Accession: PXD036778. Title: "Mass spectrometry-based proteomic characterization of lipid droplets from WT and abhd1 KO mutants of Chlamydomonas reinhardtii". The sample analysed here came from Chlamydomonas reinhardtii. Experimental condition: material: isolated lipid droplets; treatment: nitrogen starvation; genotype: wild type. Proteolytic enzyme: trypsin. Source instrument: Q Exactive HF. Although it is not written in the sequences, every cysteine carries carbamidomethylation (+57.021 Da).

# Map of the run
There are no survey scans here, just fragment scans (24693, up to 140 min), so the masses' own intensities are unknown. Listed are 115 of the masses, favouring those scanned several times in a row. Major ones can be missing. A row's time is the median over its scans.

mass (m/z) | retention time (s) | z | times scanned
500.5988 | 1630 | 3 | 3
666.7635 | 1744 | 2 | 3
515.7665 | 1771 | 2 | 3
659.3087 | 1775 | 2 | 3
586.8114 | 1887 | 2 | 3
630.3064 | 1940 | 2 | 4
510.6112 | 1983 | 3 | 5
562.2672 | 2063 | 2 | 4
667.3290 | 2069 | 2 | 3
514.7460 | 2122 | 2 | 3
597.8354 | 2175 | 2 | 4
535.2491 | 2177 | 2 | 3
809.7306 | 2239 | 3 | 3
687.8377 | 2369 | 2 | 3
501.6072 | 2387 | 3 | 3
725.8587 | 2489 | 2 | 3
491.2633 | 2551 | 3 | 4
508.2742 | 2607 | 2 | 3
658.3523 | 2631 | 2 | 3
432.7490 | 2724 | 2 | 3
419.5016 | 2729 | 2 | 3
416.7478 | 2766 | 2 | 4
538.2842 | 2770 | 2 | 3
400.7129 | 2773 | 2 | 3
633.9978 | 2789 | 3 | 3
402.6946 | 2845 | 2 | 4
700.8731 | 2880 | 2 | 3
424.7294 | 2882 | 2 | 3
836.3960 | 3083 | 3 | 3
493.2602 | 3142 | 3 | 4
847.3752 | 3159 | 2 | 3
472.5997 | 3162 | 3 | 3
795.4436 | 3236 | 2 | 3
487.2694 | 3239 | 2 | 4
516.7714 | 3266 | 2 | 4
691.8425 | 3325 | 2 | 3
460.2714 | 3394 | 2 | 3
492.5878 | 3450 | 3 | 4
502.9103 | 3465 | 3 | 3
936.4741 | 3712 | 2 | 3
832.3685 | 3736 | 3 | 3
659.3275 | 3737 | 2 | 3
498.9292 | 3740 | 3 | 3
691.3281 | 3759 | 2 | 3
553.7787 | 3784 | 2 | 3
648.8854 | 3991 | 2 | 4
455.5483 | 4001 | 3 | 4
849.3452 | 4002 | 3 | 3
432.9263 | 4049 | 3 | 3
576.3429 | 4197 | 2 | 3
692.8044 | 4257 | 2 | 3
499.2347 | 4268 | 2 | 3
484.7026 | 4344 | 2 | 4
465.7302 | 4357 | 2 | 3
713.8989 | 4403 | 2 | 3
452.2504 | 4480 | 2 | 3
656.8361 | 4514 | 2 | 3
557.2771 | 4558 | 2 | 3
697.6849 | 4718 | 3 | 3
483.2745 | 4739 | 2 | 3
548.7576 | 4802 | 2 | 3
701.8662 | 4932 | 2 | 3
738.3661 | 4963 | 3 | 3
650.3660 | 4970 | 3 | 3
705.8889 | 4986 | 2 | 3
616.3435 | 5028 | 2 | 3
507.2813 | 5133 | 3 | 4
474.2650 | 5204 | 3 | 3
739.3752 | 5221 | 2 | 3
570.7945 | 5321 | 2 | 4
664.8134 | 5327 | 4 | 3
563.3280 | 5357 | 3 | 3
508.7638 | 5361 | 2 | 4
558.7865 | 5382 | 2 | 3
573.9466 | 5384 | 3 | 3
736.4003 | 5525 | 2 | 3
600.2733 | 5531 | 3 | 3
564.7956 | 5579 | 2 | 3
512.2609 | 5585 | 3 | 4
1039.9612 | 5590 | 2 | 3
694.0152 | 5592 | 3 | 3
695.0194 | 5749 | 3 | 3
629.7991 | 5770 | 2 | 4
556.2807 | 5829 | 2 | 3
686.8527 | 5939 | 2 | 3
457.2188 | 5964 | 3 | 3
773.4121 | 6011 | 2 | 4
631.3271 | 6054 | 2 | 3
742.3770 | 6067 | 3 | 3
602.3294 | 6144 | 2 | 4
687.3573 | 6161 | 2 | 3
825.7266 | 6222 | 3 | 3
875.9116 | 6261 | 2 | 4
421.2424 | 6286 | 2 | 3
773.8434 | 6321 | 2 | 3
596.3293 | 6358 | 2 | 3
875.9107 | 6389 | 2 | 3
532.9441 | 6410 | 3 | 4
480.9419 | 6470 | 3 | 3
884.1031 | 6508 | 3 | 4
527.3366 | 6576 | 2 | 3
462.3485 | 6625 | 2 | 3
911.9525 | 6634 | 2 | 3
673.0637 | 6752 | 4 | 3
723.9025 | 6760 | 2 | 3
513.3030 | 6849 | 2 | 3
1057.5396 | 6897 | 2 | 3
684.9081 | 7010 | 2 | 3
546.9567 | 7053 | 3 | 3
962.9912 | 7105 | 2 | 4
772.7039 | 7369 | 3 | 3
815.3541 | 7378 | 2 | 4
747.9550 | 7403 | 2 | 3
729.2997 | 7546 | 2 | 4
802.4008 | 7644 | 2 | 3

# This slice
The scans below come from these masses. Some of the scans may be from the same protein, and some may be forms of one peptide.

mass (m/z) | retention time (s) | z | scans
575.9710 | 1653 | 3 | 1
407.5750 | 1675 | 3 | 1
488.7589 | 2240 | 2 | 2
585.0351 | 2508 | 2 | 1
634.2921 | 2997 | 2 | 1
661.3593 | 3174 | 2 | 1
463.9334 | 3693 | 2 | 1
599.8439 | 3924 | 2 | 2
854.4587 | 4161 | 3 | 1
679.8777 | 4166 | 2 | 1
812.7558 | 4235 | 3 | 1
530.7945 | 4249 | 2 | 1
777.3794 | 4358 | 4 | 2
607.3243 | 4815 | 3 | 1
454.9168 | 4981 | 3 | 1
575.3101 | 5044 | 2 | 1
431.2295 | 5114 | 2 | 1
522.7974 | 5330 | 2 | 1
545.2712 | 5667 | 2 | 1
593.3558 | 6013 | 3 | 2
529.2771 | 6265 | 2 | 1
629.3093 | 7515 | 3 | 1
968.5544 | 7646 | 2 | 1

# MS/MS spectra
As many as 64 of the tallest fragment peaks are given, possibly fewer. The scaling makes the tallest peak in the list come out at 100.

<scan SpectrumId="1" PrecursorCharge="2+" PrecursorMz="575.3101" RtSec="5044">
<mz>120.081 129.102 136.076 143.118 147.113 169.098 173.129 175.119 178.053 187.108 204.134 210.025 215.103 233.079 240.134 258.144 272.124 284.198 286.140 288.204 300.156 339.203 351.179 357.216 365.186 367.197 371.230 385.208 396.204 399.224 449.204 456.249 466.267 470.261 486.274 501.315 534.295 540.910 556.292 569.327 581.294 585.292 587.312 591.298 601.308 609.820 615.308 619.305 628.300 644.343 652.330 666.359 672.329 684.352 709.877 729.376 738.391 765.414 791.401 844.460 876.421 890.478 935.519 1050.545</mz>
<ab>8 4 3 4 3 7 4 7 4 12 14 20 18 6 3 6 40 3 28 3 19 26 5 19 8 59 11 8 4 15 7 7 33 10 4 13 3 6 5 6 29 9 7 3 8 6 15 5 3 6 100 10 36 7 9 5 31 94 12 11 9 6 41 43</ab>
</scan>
Assignment: VDGLIADVYGK
P(correct): 0.99
Matched peaks:
mz,ion
652.330,y6+
765.414,y7+
367.197,y3+
1050.545,y10+
935.519,y9+
272.124,b3+
466.267,y4+
581.294,y5+
286.140,DGL internal
357.216,a4+
300.156,IAD internal
215.103,b2+
399.224,DGLI internal
204.134,y2+
187.108,a2+
385.208,b4+
449.204,ADVY internal
684.352,b7+
569.327,b6+
129.102,y1-H2O+
284.198,GLI internal
136.076,imm(Y)
147.113,y1+

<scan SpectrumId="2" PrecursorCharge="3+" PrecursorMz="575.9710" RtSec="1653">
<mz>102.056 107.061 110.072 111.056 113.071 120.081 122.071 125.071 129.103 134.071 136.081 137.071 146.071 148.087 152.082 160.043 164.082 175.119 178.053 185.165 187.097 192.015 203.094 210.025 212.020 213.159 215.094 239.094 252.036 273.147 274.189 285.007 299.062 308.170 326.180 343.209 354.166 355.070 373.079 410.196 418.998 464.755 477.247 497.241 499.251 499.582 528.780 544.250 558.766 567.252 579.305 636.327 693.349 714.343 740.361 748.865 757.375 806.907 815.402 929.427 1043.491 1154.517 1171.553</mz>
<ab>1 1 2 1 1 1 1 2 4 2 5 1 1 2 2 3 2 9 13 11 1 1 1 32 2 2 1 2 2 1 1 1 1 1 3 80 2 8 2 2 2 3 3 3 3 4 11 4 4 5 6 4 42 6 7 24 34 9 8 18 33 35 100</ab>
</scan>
Assignment: IVQNNTGASNRLDPAR
P(correct): 0.99
Matched peaks:
mz,ion
343.209,y3+
693.349,y13++
757.375,y14++
748.865,y14-NH3++
528.780,y10++
185.165,a2+
806.907,y15++
175.119,y1+
579.305,y11++
636.327,y12++
464.755,y8++
326.180,y3-NH3+
213.159,b2+

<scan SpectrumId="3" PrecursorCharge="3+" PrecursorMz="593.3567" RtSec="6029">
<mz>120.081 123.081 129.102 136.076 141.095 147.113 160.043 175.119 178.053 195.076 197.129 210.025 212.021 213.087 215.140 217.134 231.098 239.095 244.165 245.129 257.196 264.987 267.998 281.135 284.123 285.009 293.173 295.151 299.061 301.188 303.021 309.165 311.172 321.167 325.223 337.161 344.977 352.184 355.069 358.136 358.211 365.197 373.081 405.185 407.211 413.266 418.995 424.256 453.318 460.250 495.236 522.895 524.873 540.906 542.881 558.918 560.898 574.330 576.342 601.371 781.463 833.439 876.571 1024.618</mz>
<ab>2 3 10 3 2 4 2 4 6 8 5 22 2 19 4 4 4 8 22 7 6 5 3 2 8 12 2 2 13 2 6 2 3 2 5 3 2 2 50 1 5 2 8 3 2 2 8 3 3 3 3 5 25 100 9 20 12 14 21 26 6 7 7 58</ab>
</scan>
Assignment: [+42.0106]-STAPVKKPVNLPFLPK
P(correct): 0.90
Matched peaks:
mz,ion
1024.618,y9+
601.371,y5+
244.165,y2+
213.087,b2-H2O+
129.102,y1-H2O+
284.123,b3-H2O+
358.211,LPF internal
325.223,PVK internal
231.098,b2+
147.113,y1+
424.256,PVNL internal
453.318,PVKK internal
311.172,PVN internal
120.081,imm(F)
301.188,y5++

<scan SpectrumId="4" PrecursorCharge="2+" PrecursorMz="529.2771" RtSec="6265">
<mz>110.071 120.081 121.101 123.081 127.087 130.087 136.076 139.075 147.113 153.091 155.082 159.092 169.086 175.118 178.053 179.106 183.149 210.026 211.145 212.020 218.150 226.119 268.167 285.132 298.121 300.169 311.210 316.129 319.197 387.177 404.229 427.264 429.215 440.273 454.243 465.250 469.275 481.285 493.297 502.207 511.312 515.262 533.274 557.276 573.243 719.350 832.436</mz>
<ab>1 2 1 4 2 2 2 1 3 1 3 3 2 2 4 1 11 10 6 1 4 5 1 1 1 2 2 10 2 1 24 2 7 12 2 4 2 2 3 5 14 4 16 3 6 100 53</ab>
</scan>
Assignment: AGPLWEWAK
P(correct): 0.99
Matched peaks:
mz,ion
719.350,y5+
832.436,y6+
404.229,y3+
533.274,y4+
183.149,PL-CO internal
316.129,WE internal
429.215,LWE internal
573.243,WEWA internal
211.145,PL internal
502.207,WEW internal
226.119,b3+
218.150,y2+
465.250,y7++
515.262,y4-H2O+
147.113,y1+
159.092,imm(W)
155.082,GP internal
300.169,LW internal
127.087,GP-CO internal
130.087,y1-NH3+
454.243,GPLW internal
298.121,WE-H2O internal
268.167,GPL internal

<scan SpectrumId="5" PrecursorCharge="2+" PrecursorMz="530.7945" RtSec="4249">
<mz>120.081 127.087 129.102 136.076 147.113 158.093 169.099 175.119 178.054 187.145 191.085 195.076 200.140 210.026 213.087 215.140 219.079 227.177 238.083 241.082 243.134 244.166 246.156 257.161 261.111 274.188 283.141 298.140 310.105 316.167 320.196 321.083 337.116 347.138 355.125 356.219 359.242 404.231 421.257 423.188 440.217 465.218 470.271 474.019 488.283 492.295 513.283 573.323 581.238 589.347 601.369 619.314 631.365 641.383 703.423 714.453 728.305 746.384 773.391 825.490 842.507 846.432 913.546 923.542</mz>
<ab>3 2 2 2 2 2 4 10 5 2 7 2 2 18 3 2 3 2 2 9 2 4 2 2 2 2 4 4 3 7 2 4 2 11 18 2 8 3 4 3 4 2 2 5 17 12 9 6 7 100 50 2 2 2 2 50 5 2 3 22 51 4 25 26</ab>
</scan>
Assignment: M[+15.9949]AQILELAR
P(correct): 0.99
Matched peaks:
mz,ion
842.507,y7+
601.369,y5+
714.453,y6+
913.546,y8+
825.490,y7-NH3+
488.283,y4+
347.138,b3+
175.119,y1+
359.242,y3+
191.085,a2+
283.141,b3-CH4SO+
219.079,b2+
356.219,ILE internal
243.134,LE internal
470.271,y4-H2O+
215.140,LE-CO internal
227.177,IL internal
246.156,y2+
158.093,y1-NH3+

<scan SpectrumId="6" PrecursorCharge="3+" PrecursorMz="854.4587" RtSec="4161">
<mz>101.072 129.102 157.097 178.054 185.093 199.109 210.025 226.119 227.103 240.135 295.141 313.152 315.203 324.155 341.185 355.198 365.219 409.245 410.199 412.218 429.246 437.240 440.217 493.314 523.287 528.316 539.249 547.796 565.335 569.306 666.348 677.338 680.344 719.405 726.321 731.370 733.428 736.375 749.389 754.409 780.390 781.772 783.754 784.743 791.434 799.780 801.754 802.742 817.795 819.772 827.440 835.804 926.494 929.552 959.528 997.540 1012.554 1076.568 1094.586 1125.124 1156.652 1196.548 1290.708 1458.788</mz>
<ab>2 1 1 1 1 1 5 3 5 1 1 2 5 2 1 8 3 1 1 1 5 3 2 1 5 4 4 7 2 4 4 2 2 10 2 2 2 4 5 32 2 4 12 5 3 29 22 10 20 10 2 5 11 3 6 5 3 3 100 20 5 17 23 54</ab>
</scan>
Assignment: SPQPEPLPEKPAPVPAATPEVNPAK
P(correct): 0.99
Matched peaks:
mz,ion
1094.586,y11+
1458.788,y15+
754.409,y7+
1290.708,y13+
1125.124,y22++
926.494,y9+
355.198,PEK internal
547.796,y11++
227.103,PE internal
315.203,y3+
997.540,y10+
523.287,PEKPA internal
429.246,y4+
749.389,b7+
539.249,b5+
528.316,y5+
1076.568,y21++
437.240,PEPL internal
365.219,PAPV internal
226.119,PQ internal
565.335,PLPEK internal
313.152,b3+
101.072,imm(Q)
731.370,b7-H2O+
324.155,PEP internal
440.217,PEVN internal
410.199,b4+
129.102,y1-H2O+
412.218,y4-NH3+
157.097,a2+
295.141,b3-H2O+
185.093,b2+
199.109,TP internal
240.135,PAA internal
341.185,PAAT internal

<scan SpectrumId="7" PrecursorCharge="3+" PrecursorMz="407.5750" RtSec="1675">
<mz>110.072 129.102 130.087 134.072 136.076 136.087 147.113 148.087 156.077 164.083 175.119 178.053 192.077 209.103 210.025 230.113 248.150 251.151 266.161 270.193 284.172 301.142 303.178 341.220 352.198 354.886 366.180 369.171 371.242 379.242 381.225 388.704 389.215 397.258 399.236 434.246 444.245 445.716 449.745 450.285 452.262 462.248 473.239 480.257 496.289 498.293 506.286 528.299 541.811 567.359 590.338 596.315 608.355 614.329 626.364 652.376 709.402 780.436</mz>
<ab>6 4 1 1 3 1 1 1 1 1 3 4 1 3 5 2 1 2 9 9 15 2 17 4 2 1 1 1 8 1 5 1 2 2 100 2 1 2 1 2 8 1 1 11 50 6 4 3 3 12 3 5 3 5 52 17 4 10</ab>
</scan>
Assignment: RLEPVGATLHK
P(correct): 0.99
Matched peaks:
mz,ion
399.236,b3+
626.364,y6+
496.289,b4+
652.376,b6+
284.172,y2+
270.193,b2+
266.161,y2-H2O+
371.242,a3+
110.072,imm(H)
381.225,b3-H2O+
129.102,y1-H2O+
608.355,y6-H2O+
397.258,y3+
230.113,GAT internal
251.151,LH internal
352.198,TLH internal
147.113,y1+
130.087,y1-NH3+

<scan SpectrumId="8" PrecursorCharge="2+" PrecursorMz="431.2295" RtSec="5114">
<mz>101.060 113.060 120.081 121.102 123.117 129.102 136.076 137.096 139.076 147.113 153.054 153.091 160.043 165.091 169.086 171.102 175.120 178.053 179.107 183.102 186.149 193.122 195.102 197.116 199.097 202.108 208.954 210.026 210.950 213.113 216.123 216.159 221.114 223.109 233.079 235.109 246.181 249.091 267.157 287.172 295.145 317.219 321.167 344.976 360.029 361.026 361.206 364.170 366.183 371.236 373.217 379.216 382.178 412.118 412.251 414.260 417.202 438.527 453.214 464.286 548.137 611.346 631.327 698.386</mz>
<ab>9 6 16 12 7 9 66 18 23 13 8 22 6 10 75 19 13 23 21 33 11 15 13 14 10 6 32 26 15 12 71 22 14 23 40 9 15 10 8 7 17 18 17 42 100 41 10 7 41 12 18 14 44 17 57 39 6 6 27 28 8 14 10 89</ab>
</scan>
Assignment: YSFFAVK
P(correct): 0.99
Matched peaks:
mz,ion
698.386,y6+
136.076,imm(Y)
464.286,y4+
223.109,a2+
317.219,y3+
120.081,imm(F)
246.181,y2+
147.113,y1+
129.102,y1-H2O+

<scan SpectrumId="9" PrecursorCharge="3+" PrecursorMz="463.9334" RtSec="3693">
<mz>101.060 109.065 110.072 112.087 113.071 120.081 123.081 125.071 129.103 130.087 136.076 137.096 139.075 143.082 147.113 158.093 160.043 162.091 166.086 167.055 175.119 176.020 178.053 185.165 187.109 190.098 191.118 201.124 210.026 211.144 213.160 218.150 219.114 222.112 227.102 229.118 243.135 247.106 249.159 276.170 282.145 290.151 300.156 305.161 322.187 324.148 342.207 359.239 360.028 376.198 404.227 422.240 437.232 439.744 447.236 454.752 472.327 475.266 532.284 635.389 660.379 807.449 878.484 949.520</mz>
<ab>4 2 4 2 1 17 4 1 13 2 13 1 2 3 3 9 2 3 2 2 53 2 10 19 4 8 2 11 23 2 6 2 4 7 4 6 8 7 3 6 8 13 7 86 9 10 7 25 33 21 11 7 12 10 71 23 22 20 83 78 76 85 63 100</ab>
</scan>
Assignment: VLEVAAFKATANR
P(correct): 0.99
Matched peaks:
mz,ion
949.520,y9+
807.449,y7+
532.284,y5+
660.379,y6+
878.484,y8+
175.119,y1+
475.266,y9++
185.165,a2+
120.081,imm(F)
290.151,AAF internal
201.124,EV-CO internal
404.227,y7++
439.744,y8++
158.093,y1-NH3+
243.135,LE internal
282.145,EVA-H2O internal
342.207,b3+
300.156,EVA internal
276.170,FK internal
213.160,b2+
229.118,EV internal
219.114,AF internal
143.082,AA internal
191.118,AF-CO internal
112.087,imm(R-NH3)

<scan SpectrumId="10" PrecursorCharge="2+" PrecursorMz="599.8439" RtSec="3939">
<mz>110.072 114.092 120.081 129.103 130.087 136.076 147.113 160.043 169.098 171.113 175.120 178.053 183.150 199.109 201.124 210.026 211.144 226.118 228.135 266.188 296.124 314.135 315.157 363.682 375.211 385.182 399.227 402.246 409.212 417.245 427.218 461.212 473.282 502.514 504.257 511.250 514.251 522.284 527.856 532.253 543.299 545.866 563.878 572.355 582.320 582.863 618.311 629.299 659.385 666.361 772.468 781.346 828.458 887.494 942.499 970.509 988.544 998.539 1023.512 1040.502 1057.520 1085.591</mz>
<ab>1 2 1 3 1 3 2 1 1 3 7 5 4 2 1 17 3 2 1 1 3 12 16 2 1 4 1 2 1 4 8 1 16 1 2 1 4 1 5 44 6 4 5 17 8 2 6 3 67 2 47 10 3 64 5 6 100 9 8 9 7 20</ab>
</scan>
Assignment: TPIDLAKLDGR
P(correct): 0.45
Matched peaks:
mz,ion
659.385,y6+
887.494,y8+
772.468,y7+
427.218,b4+
175.120,y1+
171.113,a2+
199.109,b2+
399.227,a4+
409.212,b4-H2O+

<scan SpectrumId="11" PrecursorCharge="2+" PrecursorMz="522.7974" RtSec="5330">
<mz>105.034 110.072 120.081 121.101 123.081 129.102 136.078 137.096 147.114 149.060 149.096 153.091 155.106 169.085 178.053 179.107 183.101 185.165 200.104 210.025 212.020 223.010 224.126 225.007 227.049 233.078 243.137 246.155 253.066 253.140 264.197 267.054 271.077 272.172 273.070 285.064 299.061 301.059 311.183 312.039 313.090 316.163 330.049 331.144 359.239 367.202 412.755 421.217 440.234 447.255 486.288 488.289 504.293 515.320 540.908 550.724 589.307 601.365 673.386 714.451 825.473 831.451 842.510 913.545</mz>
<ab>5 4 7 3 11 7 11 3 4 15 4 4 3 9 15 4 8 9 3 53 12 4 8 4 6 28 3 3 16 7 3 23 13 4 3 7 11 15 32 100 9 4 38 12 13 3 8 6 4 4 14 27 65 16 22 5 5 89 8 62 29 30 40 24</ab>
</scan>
Against scan 5, the neutral mass is about 15.99 Da lighter. Shared peaks include that scan's y2+, y3+, y4+, y5+, y6+, y7+ and y8+. Shifted by that mass: that scan's b3+ to 331.144.
Assignment: MAQILELAR
P(correct): 0.99
Matched peaks:
mz,ion
601.365,y5+
714.451,y6+
842.510,y7+
825.473,y7-NH3+
488.289,y4+
913.545,y8+
359.239,y3+
331.144,b3+
412.755,y7-H2O++
246.155,y2+

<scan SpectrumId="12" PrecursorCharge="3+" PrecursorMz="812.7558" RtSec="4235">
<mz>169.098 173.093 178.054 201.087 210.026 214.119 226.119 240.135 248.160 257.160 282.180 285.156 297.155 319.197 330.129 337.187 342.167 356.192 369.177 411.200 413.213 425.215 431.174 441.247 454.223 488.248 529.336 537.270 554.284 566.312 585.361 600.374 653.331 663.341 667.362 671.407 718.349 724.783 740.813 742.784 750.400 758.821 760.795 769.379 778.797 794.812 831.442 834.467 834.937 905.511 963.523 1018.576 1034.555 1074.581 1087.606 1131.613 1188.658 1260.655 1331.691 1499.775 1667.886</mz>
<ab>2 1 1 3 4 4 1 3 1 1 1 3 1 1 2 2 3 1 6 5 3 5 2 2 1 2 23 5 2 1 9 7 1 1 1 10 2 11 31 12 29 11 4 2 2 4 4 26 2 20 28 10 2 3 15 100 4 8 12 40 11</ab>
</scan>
Assignment: AAAAAGVEGAPAPAAEPAPDHSLLGPK
P(correct): 0.90
Matched peaks:
mz,ion
1131.613,y11+
1499.775,y15+
750.400,y15++
963.523,y9+
1331.691,y13+
1667.886,y17+
1260.655,y12+
369.177,PAAE internal
214.119,b3+
285.156,b4+
413.213,b6+
240.135,APA internal
201.087,AE internal
1034.555,y10+
169.098,AP internal
769.379,b10+
337.187,APAP internal
297.155,GAPA internal
356.192,b5+
663.341,PDHSLL internal
173.093,AE-CO internal
226.119,GAP internal
566.312,y11++
257.160,a4+

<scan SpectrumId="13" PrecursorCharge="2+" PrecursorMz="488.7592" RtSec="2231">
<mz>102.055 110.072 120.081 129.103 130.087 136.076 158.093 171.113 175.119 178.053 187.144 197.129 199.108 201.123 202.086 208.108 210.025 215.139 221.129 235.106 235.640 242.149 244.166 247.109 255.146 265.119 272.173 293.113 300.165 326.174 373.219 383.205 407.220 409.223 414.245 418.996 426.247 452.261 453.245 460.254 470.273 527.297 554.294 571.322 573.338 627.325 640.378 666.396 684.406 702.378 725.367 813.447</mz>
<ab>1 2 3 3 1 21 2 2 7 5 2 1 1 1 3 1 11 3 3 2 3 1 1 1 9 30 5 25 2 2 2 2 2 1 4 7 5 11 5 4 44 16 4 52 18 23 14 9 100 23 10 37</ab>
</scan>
Assignment: YEITPTPR
P(correct): 0.99
Matched peaks:
mz,ion
684.406,y6+
571.322,y5+
470.273,y4+
813.447,y7+
265.119,a2+
293.113,b2+
136.076,imm(Y)
452.261,y4-H2O+
255.146,y2-NH3+
666.396,y6-H2O+
175.119,y1+
272.173,y2+
453.245,y4-NH3+
554.294,y5-NH3+
215.139,IT internal
235.640,y4++
187.144,IT-CO internal
373.219,y3+
171.113,TP-CO internal
158.093,y1-NH3+
199.108,TP internal
197.129,IT-H2O internal
102.055,imm(E)

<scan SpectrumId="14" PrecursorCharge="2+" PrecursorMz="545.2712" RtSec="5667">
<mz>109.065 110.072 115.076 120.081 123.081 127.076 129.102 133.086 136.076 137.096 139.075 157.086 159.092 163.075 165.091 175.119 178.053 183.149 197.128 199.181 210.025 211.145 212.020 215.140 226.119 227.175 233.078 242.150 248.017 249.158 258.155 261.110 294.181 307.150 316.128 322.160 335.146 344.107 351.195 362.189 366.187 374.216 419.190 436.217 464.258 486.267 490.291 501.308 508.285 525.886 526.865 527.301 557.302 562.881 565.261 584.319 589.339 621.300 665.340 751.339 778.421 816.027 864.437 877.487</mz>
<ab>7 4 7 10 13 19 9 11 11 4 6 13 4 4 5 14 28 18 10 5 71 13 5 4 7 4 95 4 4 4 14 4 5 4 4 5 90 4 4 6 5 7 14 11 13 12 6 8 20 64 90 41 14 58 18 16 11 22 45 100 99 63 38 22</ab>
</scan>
Assignment: AGPLWEW[+31.9898]AK
P(correct): 0.40
Matched peaks:
mz,ion
751.339,y5+
565.261,y4+
419.190,y3-NH3+
436.217,y3+
129.102,y1-H2O+
226.119,b3+
159.092,imm(W)

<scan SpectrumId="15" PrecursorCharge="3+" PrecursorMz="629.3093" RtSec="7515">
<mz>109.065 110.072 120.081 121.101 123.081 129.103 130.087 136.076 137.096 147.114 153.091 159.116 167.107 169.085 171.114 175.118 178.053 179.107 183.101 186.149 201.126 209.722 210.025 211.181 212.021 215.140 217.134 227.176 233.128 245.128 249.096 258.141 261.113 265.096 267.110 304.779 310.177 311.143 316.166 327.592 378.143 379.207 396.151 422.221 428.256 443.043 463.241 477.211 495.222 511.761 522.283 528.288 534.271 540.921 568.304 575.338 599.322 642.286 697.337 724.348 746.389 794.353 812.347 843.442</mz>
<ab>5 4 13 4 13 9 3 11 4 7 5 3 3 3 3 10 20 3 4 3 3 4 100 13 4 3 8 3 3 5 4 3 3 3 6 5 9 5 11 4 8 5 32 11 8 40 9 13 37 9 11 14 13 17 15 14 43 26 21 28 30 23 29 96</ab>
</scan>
Assignment: EHEVFTSVNPFAFAYK
P(correct): 0.99
Matched peaks:
mz,ion
843.442,y7+
599.322,y5+
495.222,b4+
396.151,b3+
746.389,y6+
812.347,b7-H2O+
642.286,b5+
697.337,PFAFAY internal
528.288,y4+
477.211,b4-H2O+
120.081,imm(F)
534.271,PFAFA internal
316.166,PFA internal
136.076,imm(Y)
422.221,y7++
129.103,y1-H2O+
310.177,y2+
217.134,PF-CO internal
378.143,b3-H2O+
147.114,y1+
267.110,b2+
245.128,PF internal
249.096,b2-H2O+
110.072,imm(H)
130.087,y1-NH3+

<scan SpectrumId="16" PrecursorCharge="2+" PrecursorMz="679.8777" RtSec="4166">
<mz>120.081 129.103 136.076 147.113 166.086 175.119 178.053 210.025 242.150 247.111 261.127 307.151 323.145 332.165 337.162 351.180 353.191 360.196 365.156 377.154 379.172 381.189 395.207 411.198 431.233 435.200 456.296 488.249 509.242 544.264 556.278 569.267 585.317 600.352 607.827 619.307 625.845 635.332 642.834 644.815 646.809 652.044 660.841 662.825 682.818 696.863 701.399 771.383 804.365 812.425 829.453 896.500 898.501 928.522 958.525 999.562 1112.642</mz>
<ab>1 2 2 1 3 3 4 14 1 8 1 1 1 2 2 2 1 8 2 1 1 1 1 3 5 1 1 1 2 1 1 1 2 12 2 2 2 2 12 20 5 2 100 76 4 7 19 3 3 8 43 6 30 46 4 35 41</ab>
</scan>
Assignment: VM[+15.9949]LAVQTGSPLAR
P(correct): 0.99
Matched peaks:
mz,ion
928.522,y9+
829.453,y8+
1112.642,y11+
999.562,y10+
701.399,y7+
600.352,y6+
812.425,y8-NH3+
360.196,b3+
247.111,b2+
431.233,b4+
175.119,y1+
332.165,M[+15.9949]LA internal
261.127,M[+15.9949]L internal
456.296,y4+

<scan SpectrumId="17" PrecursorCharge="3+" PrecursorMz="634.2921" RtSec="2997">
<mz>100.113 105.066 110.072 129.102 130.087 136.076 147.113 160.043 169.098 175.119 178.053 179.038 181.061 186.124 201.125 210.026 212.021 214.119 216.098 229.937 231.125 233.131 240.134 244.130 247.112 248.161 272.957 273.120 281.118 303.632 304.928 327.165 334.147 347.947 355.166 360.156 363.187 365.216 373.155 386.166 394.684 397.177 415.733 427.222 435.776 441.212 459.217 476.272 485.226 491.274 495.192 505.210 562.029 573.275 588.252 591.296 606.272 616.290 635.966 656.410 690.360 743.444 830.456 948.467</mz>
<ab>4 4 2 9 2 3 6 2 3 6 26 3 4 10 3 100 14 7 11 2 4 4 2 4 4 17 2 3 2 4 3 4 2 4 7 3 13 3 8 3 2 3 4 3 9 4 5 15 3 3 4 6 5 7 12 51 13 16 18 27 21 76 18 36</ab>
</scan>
Assignment: SQGSVM[+15.9949]VTM[+15.9949]SGNVDIDTK
P(correct): 0.99
Matched peaks:
mz,ion
591.296,y5+
948.467,y9+
690.360,y6+
248.161,y2+
476.272,y4+
363.187,y3+
588.252,b6-H2O+
216.098,b2+
129.102,y1-H2O+
147.113,y1+
459.217,b5+
244.130,GSV internal
441.212,b5-H2O+
495.192,M[+15.9949]VTM[+15.9949] internal
360.156,b4+
273.120,b3+
386.166,GNVD internal
334.147,SVM[+15.9949] internal
130.087,y1-NH3+

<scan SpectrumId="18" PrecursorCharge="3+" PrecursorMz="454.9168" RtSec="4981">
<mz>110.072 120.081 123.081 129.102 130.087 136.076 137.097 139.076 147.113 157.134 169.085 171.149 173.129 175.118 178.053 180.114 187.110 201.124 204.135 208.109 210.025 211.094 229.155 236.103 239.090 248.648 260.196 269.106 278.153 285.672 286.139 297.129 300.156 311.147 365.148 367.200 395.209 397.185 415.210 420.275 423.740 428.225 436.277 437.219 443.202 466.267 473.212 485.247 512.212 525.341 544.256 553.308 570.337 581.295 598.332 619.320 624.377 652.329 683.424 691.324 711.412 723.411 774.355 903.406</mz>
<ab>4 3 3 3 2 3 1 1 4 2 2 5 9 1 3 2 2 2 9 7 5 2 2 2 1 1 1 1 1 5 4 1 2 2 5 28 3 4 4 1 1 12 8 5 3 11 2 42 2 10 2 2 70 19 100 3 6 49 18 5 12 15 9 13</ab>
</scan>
Relative to scan 1, the neutral mass is about 213.12 Da heavier. Shared peaks include that scan's y1+, y2+, y3+, y4+, y5+ and y6+. Moved by the same mass: that scan's b2+ to 428.225 (b4+ here), b3+ to 485.247 (b5+ here), b4+ to 598.332 (b6+ here).
Assignment: GRVDGLIADVYGK
P(correct): 0.99
Matched peaks:
mz,ion
598.332,b6+
570.337,a6+
652.329,y6+
485.247,b5+
367.200,y3+
581.295,y5+
683.424,a7+
428.225,b4+
711.412,b7+
466.267,y4+
204.135,y2+
286.139,DGL internal
147.113,y1+
129.102,y1-H2O+
136.076,imm(Y)
130.087,y1-NH3+
187.110,y2-NH3+
300.156,IAD internal

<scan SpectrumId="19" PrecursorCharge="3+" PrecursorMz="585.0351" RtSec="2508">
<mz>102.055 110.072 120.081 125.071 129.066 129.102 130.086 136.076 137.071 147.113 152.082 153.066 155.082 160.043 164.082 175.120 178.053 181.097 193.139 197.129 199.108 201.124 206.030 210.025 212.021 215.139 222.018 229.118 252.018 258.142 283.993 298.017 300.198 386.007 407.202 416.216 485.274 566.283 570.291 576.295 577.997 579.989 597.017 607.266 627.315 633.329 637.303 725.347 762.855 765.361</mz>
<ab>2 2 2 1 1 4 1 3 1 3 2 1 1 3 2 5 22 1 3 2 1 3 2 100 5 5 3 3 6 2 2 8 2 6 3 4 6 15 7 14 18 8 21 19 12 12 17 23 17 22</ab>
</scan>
Assignment: unassigned

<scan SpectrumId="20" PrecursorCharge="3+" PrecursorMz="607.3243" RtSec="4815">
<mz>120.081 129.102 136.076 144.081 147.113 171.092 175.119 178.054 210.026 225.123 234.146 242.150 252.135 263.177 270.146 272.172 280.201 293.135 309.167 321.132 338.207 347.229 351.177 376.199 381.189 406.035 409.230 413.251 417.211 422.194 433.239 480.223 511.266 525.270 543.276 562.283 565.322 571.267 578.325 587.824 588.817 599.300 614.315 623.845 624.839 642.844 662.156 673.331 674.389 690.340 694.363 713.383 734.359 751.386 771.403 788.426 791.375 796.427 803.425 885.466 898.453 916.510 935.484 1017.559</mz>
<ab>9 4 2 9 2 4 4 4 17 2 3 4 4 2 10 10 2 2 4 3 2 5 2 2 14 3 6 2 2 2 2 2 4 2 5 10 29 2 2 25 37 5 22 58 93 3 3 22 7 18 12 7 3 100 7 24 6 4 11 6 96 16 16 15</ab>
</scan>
Assignment: AKVDEAVTAFNNNVLSK
P(correct): 0.90
Matched peaks:
mz,ion
788.426,y7+
614.315,b6+
935.484,y8+
120.081,imm(F)
674.389,y6+
771.403,y7-NH3+
713.383,b7+
885.466,b9+
347.229,y3+
543.276,b5+
129.102,y1-H2O+
796.427,b8-H2O+
234.146,y2+
525.270,b5-H2O+
147.113,y1+

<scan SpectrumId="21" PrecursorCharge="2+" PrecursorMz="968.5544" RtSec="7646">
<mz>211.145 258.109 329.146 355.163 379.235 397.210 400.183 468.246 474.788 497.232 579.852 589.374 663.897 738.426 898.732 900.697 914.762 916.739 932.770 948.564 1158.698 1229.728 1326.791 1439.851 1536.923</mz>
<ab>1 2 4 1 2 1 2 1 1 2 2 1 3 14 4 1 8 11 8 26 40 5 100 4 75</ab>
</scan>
Assignment: DAAAAPLPAPLPLPGPAGALR
P(correct): 0.90
Matched peaks:
mz,ion
1326.791,y14+
1536.923,y16+
1158.698,y12+
948.564,y10+
738.426,y8+
1229.728,y13+
329.146,b4+
663.897,y14++
258.109,b3+
379.235,APLP internal
400.183,b5+
579.852,y12++
497.232,b6+
211.145,PL internal
474.788,y10++
589.374,PLPAPL internal

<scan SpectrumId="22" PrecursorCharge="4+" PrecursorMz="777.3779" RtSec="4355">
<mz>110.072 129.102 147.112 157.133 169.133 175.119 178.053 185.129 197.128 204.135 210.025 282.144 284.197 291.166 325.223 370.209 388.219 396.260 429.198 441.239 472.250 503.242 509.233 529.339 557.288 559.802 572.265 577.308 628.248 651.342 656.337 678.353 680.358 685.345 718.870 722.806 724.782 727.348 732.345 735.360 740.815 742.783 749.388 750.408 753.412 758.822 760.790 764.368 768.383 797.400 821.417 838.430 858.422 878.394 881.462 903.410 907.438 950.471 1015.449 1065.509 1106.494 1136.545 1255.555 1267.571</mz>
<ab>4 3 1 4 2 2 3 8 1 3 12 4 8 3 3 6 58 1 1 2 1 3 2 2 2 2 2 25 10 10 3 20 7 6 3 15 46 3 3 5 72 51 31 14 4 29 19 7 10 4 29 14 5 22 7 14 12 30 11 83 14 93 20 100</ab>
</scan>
Assignment: [+42.0106]-AAPVKAEEVQVHYAGTAAQQHNNFDPSGK
P(correct): 0.90
Matched peaks:
mz,ion
388.219,y4+
821.417,b8-NH3+
878.394,y8+
1255.555,y23-NH3++
903.410,y17++
838.430,b8+
1015.449,y9+
651.342,b12++
768.383,b14++
764.368,y7+
370.209,y4-H2O+
282.144,b3+
110.072,imm(H)
129.102,y1-H2O+
204.135,y2+
291.166,y3+
325.223,PVK internal
503.242,y5+
572.265,y10++
429.198,AEEV internal
396.260,APVK internal
147.112,y1+

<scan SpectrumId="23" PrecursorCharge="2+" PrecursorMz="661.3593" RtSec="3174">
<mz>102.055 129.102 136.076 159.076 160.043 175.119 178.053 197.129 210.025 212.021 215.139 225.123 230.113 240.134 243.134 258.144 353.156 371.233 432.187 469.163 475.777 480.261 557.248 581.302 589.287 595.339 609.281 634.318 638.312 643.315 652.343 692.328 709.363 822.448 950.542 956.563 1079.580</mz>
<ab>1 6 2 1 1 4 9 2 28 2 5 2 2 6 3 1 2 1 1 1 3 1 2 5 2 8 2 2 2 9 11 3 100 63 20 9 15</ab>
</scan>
Assignment: ELEKIGATSFAR
P(correct): 0.99
Matched peaks:
mz,ion
709.363,y7+
822.448,y8+
950.542,y9+
1079.580,y10+
652.343,y6+
595.339,b5-H2O+
240.134,EK-H2O internal
581.302,y5+
215.139,a2+
175.119,y1+
243.134,b2+
475.777,y9++
225.123,b2-H2O+
230.113,GAT internal
258.144,EK internal
480.261,y4+
102.055,a1+

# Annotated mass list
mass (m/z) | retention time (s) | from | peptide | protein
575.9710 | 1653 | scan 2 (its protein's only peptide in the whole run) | IVQNNTGASNRLDPAR | Ketoreductase domain-containing protein (A8I4J6) (rests on one peptide)
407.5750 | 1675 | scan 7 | RLEPVGATLHK | Reticulon-like protein (A8JAH1)
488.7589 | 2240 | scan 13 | YEITPTPR | Reticulon-like protein (A8JAH1)
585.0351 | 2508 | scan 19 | unlabelled | -
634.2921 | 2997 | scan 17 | SQGSVM[+15.9949]VTM[+15.9949]SGNVDIDTK | Uncharacterized protein (A0A2K3E3A6)
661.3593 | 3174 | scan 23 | ELEKIGATSFAR | Uncharacterized protein (A8IKI9)
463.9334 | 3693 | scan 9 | VLEVAAFKATANR | Uncharacterized protein (A8IKI9)
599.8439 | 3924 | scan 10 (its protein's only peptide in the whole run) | TPIDLAKLDGR (only a guess) | Uncharacterized protein (A0A2K3CP02), if the peptide is right (rests on one peptide)
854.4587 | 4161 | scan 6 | SPQPEPLPEKPAPVPAATPEVNPAK | Reticulon-like protein (A8JAH1)
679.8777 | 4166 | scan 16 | VM[+15.9949]LAVQTGSPLAR | Long-chain-fatty-acid--CoA ligase (A0A2K3D2U0)
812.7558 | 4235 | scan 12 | AAAAAGVEGAPAPAAEPAPDHSLLGPK | VASt domain-containing protein (A0A2K3CT59)
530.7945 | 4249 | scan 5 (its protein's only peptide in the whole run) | M[+15.9949]AQILELAR | Endonuclease/exonuclease/phosphatase domain-containing protein (A0A2K3DEZ7) (rests on one peptide)
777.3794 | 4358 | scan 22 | [+42.0106]-AAPVKAEEVQVHYAGTAAQQHNNFDPSGK | Uncharacterized protein (A0A2K3E3A6)
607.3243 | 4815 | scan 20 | AKVDEAVTAFNNNVLSK | Reticulon-like protein (A0A2K3DRI8)
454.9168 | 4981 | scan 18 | GRVDGLIADVYGK | Reticulon-like protein (A8JAH1)
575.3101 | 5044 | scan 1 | VDGLIADVYGK | Reticulon-like protein (A8JAH1)
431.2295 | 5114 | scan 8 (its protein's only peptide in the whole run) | YSFFAVK | Very-long-chain (3R)-3-hydroxyacyl-CoA dehydratase (A0A2K3DWV5) (rests on one peptide)
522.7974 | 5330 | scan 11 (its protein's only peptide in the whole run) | MAQILELAR | Endonuclease/exonuclease/phosphatase domain-containing protein (A0A2K3DEZ7) (rests on one peptide)
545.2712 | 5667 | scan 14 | AGPLWEW[+31.9898]AK (only a guess) | Uncharacterized protein (A0A2K3CWM5), if the peptide is right
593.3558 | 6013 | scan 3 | [+42.0106]-STAPVKKPVNLPFLPK | Reticulon-like protein (A0A2K3DRI8)
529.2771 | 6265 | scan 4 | AGPLWEWAK | Uncharacterized protein (A0A2K3CWM5)
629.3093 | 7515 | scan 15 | EHEVFTSVNPFAFAYK | Uncharacterized protein (A8IKI9)
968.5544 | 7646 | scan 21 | DAAAAPLPAPLPLPGPAGALR | VASt domain-containing protein (A0A2K3CT59)

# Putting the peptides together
- Scans 1, 6, 7, 13 and 18: 5 peptides of Reticulon-like protein (CHLRE_16g689087v5, A8JAH1). These scans cover residues 43-67, 244-256, 316-326 and 342-349 of its 353 residues.
- Scans 3 and 20: 2 peptides of Reticulon-like protein (CHLRE_06g308950v5, A0A2K3DRI8). These scans cover residues 2-17 and 180-196 of its 209 residues.
- Scans 9, 15 and 23: 3 peptides of Uncharacterized protein (CHLRE_12g509750v5, A8IKI9). These scans cover residues 119-131, 139-150 and 345-360 of its 485 residues.
- Scans 12 and 21: 2 peptides of VASt domain-containing protein (CHLRE_16g655600v5, A0A2K3CT59). These scans cover residues 157-183 and 314-334 of its 489 residues.
- Scans 17 and 22: 2 peptides of Uncharacterized protein (CHLRE_02g115900v5, A0A2K3E3A6). These scans cover residues 2-30 and 54-71 of its 271 residues.